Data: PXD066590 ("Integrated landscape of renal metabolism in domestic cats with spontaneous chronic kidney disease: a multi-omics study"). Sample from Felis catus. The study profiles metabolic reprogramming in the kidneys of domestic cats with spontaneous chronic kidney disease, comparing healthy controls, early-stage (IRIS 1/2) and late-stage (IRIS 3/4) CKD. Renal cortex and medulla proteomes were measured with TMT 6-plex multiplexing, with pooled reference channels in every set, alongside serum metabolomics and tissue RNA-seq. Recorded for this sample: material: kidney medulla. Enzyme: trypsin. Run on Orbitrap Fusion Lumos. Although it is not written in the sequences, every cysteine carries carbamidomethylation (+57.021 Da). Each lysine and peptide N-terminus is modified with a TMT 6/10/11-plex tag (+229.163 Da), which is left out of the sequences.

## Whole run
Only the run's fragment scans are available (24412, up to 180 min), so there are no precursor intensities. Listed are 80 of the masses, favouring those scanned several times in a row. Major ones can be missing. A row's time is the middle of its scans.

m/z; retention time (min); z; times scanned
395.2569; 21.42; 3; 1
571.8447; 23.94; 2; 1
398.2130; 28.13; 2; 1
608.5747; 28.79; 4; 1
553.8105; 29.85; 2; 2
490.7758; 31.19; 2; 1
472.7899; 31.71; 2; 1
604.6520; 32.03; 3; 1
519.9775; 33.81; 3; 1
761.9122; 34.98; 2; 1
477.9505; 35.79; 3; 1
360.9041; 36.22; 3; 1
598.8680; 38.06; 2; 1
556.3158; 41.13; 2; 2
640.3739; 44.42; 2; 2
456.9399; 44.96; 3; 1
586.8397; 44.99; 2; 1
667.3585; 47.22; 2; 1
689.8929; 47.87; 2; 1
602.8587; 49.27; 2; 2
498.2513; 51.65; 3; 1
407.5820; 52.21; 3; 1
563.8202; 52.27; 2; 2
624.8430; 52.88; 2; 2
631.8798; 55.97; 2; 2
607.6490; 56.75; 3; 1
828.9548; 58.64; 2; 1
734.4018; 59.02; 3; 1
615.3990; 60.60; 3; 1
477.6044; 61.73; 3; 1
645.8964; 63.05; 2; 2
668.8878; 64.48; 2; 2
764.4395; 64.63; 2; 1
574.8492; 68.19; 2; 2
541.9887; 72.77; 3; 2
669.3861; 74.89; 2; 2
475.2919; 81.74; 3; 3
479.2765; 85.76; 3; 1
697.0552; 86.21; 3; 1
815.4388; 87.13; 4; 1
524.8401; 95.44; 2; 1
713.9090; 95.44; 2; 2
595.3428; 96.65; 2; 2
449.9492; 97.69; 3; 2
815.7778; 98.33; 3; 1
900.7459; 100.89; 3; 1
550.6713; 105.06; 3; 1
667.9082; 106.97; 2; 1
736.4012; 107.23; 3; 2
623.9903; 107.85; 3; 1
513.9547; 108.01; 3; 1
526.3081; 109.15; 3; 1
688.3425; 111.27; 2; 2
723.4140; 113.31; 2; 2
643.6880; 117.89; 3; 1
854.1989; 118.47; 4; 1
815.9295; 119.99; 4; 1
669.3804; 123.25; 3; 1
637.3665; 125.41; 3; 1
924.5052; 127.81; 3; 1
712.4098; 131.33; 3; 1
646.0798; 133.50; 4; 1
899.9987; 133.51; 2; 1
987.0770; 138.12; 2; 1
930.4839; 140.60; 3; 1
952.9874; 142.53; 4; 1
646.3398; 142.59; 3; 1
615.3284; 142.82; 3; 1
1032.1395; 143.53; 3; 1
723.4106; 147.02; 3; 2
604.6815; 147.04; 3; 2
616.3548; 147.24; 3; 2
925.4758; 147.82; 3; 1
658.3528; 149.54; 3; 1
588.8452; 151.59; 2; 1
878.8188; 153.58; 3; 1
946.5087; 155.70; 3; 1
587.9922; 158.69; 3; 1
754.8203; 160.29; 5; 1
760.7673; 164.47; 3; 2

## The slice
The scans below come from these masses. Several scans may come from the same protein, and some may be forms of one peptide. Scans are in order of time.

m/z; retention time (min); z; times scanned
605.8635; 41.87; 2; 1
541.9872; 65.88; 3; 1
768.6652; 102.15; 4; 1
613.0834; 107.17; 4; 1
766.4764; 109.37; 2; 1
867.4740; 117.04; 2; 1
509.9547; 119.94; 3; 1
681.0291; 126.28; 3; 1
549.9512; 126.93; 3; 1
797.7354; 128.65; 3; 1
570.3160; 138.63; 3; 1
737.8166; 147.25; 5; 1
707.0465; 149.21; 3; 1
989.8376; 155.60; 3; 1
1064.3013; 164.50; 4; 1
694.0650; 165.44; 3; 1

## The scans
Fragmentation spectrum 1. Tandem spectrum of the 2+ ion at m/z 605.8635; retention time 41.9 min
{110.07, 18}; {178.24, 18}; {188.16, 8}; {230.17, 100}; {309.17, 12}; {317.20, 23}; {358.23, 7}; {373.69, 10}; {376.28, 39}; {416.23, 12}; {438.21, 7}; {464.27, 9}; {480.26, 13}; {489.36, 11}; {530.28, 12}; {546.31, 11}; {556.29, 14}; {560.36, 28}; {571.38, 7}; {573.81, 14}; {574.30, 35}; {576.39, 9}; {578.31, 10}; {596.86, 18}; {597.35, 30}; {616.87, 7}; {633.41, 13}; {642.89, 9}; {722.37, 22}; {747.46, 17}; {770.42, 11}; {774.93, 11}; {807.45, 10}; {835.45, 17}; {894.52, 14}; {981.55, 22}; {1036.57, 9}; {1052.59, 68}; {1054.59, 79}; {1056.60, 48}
ID: SFNGSLK
Probability correct: 99%
Source protein: N-ribosyldihydronicotinamide:quinone dehydrogenase 2 (NQO2, A0ABI7XSZ0)
Marked peaks: cleaved tag = 230.17 | b1 = 317.20 | y1 = 376.28 | b2 = 464.27 | y2 = 489.36 | y3 = 576.39 | b3 = 578.31 | p-H2O++ = 596.86 | p-NH3++ = 597.35 | y4 = 633.41 | b5 = 722.37 | y5 = 747.46 | a6 = 807.45 | b6 = 835.45 | y6 = 894.52

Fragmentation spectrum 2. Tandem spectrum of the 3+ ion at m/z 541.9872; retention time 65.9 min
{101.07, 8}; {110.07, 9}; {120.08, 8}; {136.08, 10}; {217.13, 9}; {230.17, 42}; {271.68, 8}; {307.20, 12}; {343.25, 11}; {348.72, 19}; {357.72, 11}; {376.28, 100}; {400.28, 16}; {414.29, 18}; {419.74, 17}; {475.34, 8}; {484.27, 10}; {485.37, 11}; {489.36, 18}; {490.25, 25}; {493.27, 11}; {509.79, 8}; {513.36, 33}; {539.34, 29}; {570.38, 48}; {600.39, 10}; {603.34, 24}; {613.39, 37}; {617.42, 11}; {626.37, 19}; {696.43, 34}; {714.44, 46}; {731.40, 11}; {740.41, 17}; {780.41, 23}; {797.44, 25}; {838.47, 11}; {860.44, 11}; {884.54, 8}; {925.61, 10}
ID: ALQATIGNSYK
Probability correct: 98%
Source protein: Lysosome-associated membrane glycoprotein 1 (LAMP1, A0ABI8A9Y9)
Marked peaks: immonium Q = 101.07 | immonium Y = 136.08 | cleaved tag = 230.17 | y1 = 376.28 | b2 = 414.29 | y2 = 539.34 | b4 = 613.39 | y3 = 626.37 | b5-H2O = 696.43 | b5 = 714.44 | y4 = 740.41 | y5-NH3 = 780.41 | y5 = 797.44 | b7 = 884.54

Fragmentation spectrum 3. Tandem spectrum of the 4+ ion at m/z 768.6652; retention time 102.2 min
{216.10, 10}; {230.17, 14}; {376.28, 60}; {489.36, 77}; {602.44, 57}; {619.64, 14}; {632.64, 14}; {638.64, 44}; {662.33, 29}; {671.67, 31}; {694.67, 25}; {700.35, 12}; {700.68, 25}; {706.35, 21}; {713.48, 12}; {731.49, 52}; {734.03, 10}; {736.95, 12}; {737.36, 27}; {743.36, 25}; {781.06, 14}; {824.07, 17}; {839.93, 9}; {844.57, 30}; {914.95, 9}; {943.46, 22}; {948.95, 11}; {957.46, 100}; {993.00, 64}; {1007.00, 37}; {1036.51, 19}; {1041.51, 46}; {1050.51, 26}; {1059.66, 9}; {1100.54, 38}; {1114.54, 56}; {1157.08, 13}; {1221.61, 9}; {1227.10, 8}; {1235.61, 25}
ID: MRPGEERPLEGGACSGVSQLELLK
Probability correct: 90%
Source protein: Xaa-Arg dipeptidase (PM20D2, A0ABI7XM68)
Marked peaks: internal SQ = 216.10 | cleaved tag = 230.17 | y1 = 376.28 | y2 = 489.36 | y3 = 602.44 | b15+++ = 619.64 | b16+++ = 638.64 | b17+++ = 671.67 | b18+++ = 700.68 | y4-H2O = 713.48 | y4 = 731.49 | b19+++ = 743.36 | b20+++ = 781.06 | b21+++ = 824.07 | y5 = 844.57 | b16-NH3++ = 948.95 | b16++ = 957.46 | b17++ = 1007.00 | b18-H2O++ = 1041.51 | b18++ = 1050.51 | y7 = 1059.66 | b19++ = 1114.54 | b21-NH3++ = 1227.10 | b21++ = 1235.61

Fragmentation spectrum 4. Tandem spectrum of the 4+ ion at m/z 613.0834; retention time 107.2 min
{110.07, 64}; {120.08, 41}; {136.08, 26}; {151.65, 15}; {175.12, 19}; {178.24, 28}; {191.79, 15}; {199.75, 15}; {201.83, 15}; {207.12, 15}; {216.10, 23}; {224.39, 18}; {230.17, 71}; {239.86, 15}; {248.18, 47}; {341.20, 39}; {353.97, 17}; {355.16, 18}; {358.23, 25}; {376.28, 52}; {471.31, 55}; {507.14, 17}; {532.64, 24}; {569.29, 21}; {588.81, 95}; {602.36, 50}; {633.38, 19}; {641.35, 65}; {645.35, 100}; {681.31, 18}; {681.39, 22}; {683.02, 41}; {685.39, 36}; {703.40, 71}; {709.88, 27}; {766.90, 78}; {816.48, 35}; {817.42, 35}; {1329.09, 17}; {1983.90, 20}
ID: QLMTLTNELSQARDENK
Probability correct: 99%
Source protein: FERM domain-containing protein (EZR, A0ABI7YBG6)
Marked peaks: internal TN = 216.10 | cleaved tag = 230.17 | b1 = 358.23 | y1 = 376.28 | b2 = 471.31 | y8++ = 588.81 | b3 = 602.36 | y9++ = 645.35 | b4-H2O = 685.39 | b4 = 703.40 | y10++ = 709.88 | y11++ = 766.90 | b5 = 816.48 | y12++ = 817.42

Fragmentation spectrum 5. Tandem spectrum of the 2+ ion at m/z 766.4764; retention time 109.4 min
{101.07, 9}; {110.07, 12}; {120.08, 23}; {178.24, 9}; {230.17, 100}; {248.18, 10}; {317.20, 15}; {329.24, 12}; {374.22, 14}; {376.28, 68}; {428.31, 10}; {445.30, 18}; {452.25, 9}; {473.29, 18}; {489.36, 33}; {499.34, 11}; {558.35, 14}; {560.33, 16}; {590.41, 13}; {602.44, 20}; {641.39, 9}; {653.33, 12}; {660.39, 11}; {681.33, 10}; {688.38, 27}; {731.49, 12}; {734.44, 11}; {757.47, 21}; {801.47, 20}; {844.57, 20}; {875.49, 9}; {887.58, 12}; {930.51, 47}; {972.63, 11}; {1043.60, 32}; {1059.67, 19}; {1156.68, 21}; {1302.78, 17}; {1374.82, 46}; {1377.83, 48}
Relative to scan 3, the neutral mass is about 1539.69 Da lighter. Recurring here: scan 3's y1, y2, y3, y4, y5 and y7.
ID: SGVSQLELLK
Probability correct: 99%
Source protein: Xaa-Arg dipeptidase (PM20D2, A0ABI7XM68)
Marked peaks: immonium Q = 101.07 | cleaved tag = 230.17 | b1 = 317.20 | b2 = 374.22 | y1 = 376.28 | a3 = 445.30 | b3 = 473.29 | y2 = 489.36 | b4 = 560.33 | y3 = 602.44 | a5 = 660.39 | b5 = 688.38 | y4 = 731.49 | p-H2O++ = 757.47 | b6 = 801.47 | y5 = 844.57 | b7 = 930.51 | y6 = 972.63 | b8 = 1043.60 | y7 = 1059.67 | b9 = 1156.68

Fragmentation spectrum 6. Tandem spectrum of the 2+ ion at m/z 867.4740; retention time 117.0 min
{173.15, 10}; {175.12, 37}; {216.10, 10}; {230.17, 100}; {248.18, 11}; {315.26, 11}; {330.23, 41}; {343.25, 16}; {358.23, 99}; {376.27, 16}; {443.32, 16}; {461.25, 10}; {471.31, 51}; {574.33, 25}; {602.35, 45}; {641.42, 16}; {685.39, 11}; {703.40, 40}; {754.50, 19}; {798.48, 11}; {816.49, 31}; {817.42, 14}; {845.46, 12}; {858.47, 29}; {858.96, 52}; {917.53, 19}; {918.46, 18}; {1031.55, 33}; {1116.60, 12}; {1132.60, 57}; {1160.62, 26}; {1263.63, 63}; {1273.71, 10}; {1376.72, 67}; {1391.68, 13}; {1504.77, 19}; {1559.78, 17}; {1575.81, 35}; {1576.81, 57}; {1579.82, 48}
Against scan 4, the neutral mass is about 715.37 Da lighter. Recurring here: that scan's b1, b2, b3, b4 and b5.
ID: QLMTLTNELSQAR
Probability correct: 99%
Source protein: FERM domain-containing protein (EZR, A0ABI7YBG6)
Marked peaks: y1 = 175.12 | internal TN = 216.10 | cleaved tag = 230.17 | a1 = 330.23 | b1 = 358.23 | a2 = 443.32 | y4 = 461.25 | b2 = 471.31 | y5 = 574.33 | b3 = 602.35 | b4-H2O = 685.39 | b4 = 703.40 | b5-H2O = 798.48 | b5 = 816.49 | y7 = 817.42 | p-H2O++ = 858.47 | p-NH3++ = 858.96 | b6 = 917.53 | y8 = 918.46 | y9 = 1031.55 | y10 = 1132.60 | b8 = 1160.62 | y11 = 1263.63 | b9 = 1273.71 | y12 = 1376.72

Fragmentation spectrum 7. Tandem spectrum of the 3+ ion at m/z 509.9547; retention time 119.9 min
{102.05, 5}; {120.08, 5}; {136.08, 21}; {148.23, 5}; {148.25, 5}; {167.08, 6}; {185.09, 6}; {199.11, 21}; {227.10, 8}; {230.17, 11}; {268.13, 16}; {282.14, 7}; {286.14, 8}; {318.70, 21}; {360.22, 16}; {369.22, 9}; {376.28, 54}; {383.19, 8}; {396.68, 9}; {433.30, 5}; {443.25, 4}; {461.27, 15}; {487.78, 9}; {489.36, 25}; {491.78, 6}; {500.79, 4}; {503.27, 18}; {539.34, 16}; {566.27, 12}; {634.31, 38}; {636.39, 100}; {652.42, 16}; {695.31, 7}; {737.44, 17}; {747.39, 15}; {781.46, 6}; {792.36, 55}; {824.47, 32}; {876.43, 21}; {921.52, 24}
ID: DSAMLEYLK
Probability correct: 99%
Source protein: FERM domain-containing protein (EZR, A0ABI7YBG6)
Marked peaks: immonium E = 102.05 | immonium Y = 136.08 | cleaved tag = 230.17 | y1 = 376.28 | y2 = 489.36 | b3 = 503.27 | b4 = 634.31 | y3 = 652.42 | b5 = 747.39 | y4 = 781.46 | b6 = 876.43

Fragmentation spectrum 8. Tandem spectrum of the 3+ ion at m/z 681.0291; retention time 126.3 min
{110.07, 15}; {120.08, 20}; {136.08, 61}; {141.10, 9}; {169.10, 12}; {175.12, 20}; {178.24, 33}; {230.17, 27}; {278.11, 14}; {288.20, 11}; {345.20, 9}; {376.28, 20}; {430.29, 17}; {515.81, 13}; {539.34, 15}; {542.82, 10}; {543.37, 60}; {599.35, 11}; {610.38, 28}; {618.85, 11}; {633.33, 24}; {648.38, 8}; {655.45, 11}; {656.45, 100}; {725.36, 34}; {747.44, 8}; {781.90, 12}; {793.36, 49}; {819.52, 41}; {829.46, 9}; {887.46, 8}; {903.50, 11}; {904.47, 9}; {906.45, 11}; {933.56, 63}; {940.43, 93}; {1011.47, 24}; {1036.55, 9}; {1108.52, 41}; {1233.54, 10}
ID: unassigned

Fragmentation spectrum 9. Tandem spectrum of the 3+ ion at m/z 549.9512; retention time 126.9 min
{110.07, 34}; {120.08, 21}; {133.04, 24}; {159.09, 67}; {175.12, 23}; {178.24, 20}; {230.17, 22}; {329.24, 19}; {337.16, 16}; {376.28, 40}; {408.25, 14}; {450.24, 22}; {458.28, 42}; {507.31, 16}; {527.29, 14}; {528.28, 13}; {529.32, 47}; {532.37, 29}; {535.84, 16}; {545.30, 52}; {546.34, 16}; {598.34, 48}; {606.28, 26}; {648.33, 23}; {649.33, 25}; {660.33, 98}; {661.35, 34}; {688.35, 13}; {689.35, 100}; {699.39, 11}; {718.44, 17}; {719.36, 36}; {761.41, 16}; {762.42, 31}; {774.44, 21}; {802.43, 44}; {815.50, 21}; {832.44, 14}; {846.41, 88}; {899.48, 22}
ID: VEACLWDQLER
Probability correct: 99%
Source protein: Gamma-interferon-inducible lysosomal thiol reductase (IFI30, A0ABI8AEH2)
Marked peaks: immonium C(cam) = 133.04 | immonium W = 159.09 | y1 = 175.12 | cleaved tag = 230.17 | b1 = 329.24 | b2 = 458.28 | y4-H2O = 527.29 | y4-NH3 = 528.28 | b3 = 529.32 | y4 = 545.30 | y5 = 660.33 | b4 = 689.35 | a5 = 774.44 | b5 = 802.43 | y6 = 846.41

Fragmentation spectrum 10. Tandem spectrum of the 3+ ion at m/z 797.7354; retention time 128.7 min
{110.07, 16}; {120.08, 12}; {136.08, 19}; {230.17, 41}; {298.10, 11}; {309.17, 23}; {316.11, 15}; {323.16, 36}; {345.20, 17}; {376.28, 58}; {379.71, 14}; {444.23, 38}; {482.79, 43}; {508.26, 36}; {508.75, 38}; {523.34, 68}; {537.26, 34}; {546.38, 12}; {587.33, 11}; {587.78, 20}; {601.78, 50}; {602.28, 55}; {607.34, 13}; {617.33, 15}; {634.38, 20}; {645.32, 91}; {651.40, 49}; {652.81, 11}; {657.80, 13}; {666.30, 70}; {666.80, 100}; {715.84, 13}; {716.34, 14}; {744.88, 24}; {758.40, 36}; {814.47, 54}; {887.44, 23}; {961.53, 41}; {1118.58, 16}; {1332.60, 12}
ID: DYHIEEGEEVFYQFK
Probability correct: 99%
Source protein: 3-hydroxyanthranilate 3,4-dioxygenase (HAAO, A0ABI7XLV2)
Marked peaks: immonium H = 110.07 | immonium F = 120.08 | immonium Y = 136.08 | cleaved tag = 230.17 | internal EEG-H2O = 298.10 | internal EEG = 316.11 | b3++ = 323.16 | b1 = 345.20 | y1 = 376.28 | b4++ = 379.71 | b5++ = 444.23 | b2 = 508.26 | b6++ = 508.75 | y2 = 523.34 | b7++ = 537.26 | b8++ = 601.78 | b8++ isotope = 602.28 | a3 = 617.33 | y3-NH3 = 634.38 | b3 = 645.32 | y3 = 651.40 | b9++ = 666.30 | b9++ isotope = 666.80 | b10++ = 715.84 | b10++ isotope = 716.34 | b4 = 758.40 | y4 = 814.47 | b5 = 887.44 | y5 = 961.53

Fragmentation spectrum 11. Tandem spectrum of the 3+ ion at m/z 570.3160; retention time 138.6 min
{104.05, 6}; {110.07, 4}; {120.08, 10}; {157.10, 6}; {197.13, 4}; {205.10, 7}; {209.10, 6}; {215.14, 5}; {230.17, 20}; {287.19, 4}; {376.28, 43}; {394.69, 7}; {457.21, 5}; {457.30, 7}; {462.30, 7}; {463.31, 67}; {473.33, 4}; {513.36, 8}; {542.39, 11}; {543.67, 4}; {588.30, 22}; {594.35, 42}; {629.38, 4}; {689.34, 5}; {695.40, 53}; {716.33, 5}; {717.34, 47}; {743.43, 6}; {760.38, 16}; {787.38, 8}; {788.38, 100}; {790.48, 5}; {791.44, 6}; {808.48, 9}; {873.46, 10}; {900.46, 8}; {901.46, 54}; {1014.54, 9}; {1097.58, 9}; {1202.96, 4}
ID: GWDEALLTMSK
Probability correct: 99%
Source protein: peptidylprolyl isomerase (FKBP3, A0ABI7WIB1)
Marked peaks: immonium M = 104.05 | internal LT-H2O = 197.13 | internal LT = 215.14 | cleaved tag = 230.17 | b1 = 287.19 | y1 = 376.28 | y2 = 463.31 | b3 = 588.30 | y3 = 594.35 | a4 = 689.34 | y4 = 695.40 | b4 = 717.34 | a5 = 760.38 | b5 = 788.38 | y5-H2O = 790.48 | y5 = 808.48 | a6 = 873.46 | b6 = 901.46 | b7 = 1014.54 | b8-H2O = 1097.58

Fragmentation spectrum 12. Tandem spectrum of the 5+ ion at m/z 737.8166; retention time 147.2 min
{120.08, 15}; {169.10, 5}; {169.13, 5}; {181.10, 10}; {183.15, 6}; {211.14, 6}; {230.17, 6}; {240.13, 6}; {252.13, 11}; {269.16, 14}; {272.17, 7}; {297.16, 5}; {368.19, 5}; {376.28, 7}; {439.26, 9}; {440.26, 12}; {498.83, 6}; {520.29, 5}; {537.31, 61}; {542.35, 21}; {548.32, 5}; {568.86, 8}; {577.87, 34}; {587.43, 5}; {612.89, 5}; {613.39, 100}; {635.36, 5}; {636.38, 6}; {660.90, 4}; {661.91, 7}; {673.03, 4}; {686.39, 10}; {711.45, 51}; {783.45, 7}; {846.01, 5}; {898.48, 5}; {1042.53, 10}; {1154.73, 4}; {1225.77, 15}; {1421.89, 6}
ID: KPAAGLSAAPVPTAPAAGAPLLDFGSDFVPPAPR
Probability correct: 90%
Source protein: Reticulon (RTN4, A0ABI7VQU4)
Marked peaks: immonium F = 120.08 | internal PA = 169.10 | internal PL-CO = 183.15 | internal PL = 211.14 | cleaved tag = 230.17 | internal PAA = 240.13 | y5++ = 269.16 | y2 = 272.17 | internal PAAG = 297.16 | internal PAAGA = 368.19 | internal PLLD = 439.26 | y4 = 440.26 | b6++ = 498.83 | y5-NH3 = 520.29 | y5 = 537.31 | b7++ = 542.35 | b8-H2O++ = 568.86 | b8++ = 577.87 | b1 = 587.43 | b9++ = 613.39 | y6 = 636.38 | b10++ = 661.91 | b11++ = 711.45 | y7 = 783.45 | b14++ = 846.01 | y8 = 898.48 | y10 = 1042.53 | b8 = 1154.73 | b9 = 1225.77 | b11 = 1421.89

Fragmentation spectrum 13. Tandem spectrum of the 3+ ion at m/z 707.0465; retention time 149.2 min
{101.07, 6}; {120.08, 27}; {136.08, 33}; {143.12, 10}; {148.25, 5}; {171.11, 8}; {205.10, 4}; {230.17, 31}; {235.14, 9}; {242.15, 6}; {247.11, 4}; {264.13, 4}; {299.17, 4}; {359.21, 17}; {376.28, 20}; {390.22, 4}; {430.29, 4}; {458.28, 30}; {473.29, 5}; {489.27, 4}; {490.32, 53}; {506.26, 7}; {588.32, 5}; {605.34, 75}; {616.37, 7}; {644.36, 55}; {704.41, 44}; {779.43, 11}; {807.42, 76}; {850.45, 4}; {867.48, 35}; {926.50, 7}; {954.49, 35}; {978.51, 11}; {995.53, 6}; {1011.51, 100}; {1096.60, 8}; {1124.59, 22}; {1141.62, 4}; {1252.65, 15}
ID: EVWYFGLQYVDNK
Probability correct: 99%
Source protein: FERM domain-containing protein (EZR, A0ABI7YBG6)
Marked peaks: immonium Q = 101.07 | immonium F = 120.08 | immonium Y = 136.08 | internal GL-CO = 143.12 | internal GL = 171.11 | internal FG = 205.10 | cleaved tag = 230.17 | internal LQ = 242.15 | internal GLQ = 299.17 | b1 = 359.21 | y1 = 376.28 | a2 = 430.29 | b2 = 458.28 | y2-NH3 = 473.29 | y6-H2O++ = 489.27 | y2 = 490.32 | y3-NH3 = 588.32 | y3 = 605.34 | a3 = 616.37 | b3 = 644.36 | y4 = 704.41 | a4 = 779.43 | b4 = 807.42 | y5-NH3 = 850.45 | y5 = 867.48 | a5 = 926.50 | b5 = 954.49 | y6-NH3 = 978.51 | y6 = 995.53 | b6 = 1011.51 | a7 = 1096.60 | b7 = 1124.59 | b8 = 1252.65

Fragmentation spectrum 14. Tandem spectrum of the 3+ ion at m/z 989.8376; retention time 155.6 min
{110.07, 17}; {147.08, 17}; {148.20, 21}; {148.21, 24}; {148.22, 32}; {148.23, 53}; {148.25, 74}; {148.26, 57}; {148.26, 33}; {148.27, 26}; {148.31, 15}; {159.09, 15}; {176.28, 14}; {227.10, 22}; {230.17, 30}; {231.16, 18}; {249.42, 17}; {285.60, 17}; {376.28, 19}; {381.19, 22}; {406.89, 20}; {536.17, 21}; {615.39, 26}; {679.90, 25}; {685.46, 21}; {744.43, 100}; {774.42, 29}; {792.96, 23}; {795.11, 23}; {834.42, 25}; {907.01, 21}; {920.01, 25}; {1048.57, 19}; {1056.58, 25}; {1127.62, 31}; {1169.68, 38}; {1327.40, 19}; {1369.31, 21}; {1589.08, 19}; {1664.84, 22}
ID: LKTIWEEEPIDCTPPWYFGQ
Probability correct: 90%
Source protein: N-ribosyldihydronicotinamide:quinone dehydrogenase 2 (NQO2, A0ABI7XSZ0)
Marked peaks: y1 = 147.08 | immonium W = 159.09 | cleaved tag = 230.17 | internal PPW = 381.19 | b6++ = 615.39 | b7++ = 679.90 | b8++ = 744.43 | b9++ = 792.96 | b11++ = 907.01

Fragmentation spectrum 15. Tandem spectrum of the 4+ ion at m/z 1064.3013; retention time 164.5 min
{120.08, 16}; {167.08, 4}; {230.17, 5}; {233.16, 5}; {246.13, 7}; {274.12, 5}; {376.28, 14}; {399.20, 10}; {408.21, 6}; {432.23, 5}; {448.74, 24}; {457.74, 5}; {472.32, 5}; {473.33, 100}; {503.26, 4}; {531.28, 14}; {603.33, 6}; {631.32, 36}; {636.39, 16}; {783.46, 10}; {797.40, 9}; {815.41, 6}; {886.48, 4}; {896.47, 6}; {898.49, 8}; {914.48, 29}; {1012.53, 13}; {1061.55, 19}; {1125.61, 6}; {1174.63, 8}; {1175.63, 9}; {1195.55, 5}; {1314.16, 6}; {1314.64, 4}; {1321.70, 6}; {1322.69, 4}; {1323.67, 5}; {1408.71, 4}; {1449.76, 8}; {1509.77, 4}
ID: SDAQPSVFLFQPSLDELHTGSASIVCILNDFYPK
Probability correct: 90%
Source protein: Ig kappa chain (A0A291NH05)
Marked peaks: immonium F = 120.08 | cleaved tag = 230.17 | internal CI-CO = 246.13 | internal CI = 274.12 | y1 = 376.28 | b2 = 432.23 | y2 = 473.33 | b3 = 503.26 | a4 = 603.33 | b4 = 631.32 | y3 = 636.39 | y4 = 783.46 | b6-H2O = 797.40 | b6 = 815.41 | a7 = 886.48 | b7-H2O = 896.47 | y5 = 898.49 | b7 = 914.48 | y6 = 1012.53 | b8 = 1061.55 | y7 = 1125.61 | b9 = 1174.63 | b9 isotope = 1175.63 | b10 = 1321.70 | b11 = 1449.76

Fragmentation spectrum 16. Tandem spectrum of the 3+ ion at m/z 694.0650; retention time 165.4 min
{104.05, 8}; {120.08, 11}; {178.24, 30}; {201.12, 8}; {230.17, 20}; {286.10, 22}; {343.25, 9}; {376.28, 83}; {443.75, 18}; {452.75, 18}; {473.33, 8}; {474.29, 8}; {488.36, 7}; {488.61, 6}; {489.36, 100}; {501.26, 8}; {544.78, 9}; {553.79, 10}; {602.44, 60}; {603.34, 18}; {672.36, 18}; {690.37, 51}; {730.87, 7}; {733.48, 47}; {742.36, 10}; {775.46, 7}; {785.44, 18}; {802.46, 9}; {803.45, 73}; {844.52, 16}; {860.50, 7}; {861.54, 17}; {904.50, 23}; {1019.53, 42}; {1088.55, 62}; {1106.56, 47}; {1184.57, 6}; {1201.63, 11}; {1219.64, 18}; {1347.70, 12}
ID: LMESITDSLQMLIK
Probability correct: 99%
Source protein: PDZ domain-containing protein (SYNPO2, A0ABI7XM53)
Marked peaks: immonium M = 104.05 | internal SI = 201.12 | cleaved tag = 230.17 | b1 = 343.25 | y1 = 376.28 | b2 = 474.29 | y2 = 489.36 | y3 = 602.44 | b3 = 603.34 | b4-H2O = 672.36 | b4 = 690.37 | y4 = 733.48 | a5 = 775.46 | b5-H2O = 785.44 | b5 = 803.45 | y5-NH3 = 844.52 | y5 = 861.54 | b6 = 904.50 | b7 = 1019.53 | b8-H2O = 1088.55 | b8 = 1106.56 | b9-H2O = 1201.63 | b9 = 1219.64 | b10 = 1347.70

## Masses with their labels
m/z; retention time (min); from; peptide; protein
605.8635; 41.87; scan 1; SFNGSLK; NQO2
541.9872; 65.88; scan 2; ALQATIGNSYK; LAMP1
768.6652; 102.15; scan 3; MRPGEERPLEGGACSGVSQLELLK; PM20D2
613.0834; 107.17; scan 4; QLMTLTNELSQARDENK; EZR
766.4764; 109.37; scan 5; SGVSQLELLK; PM20D2
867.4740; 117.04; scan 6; QLMTLTNELSQAR; EZR
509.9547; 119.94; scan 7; DSAMLEYLK; EZR
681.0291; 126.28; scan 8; unlabelled; -
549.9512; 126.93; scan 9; VEACLWDQLER; IFI30
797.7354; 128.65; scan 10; DYHIEEGEEVFYQFK; HAAO
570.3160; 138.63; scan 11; GWDEALLTMSK; FKBP3
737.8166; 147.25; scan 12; KPAAGLSAAPVPTAPAAGAPLLDFGSDFVPPAPR; RTN4
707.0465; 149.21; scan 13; EVWYFGLQYVDNK; EZR
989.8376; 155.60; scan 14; LKTIWEEEPIDCTPPWYFGQ; NQO2
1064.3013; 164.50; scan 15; SDAQPSVFLFQPSLDELHTGSASIVCILNDFYPK; Ig kappa chain (A0A291NH05)
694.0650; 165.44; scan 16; LMESITDSLQMLIK; SYNPO2

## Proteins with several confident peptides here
- Scans 1 and 14: 2 peptides of N-ribosyldihydronicotinamide:quinone dehydrogenase 2 (NQO2, A0ABI7XSZ0). These scans cover residues 17-23 and 212-231 of its 231 residues.
- Scans 3 and 5: 2 peptides of Xaa-Arg dipeptidase (PM20D2, A0ABI7XM68). These scans cover residues 1-24 of its 433 residues.
- Scans 4, 6, 7 and 13: 4 peptides of FERM domain-containing protein (EZR, A0ABI7YBG6). These scans cover residues 41-53, 185-193 and 530-546 of its 603 residues.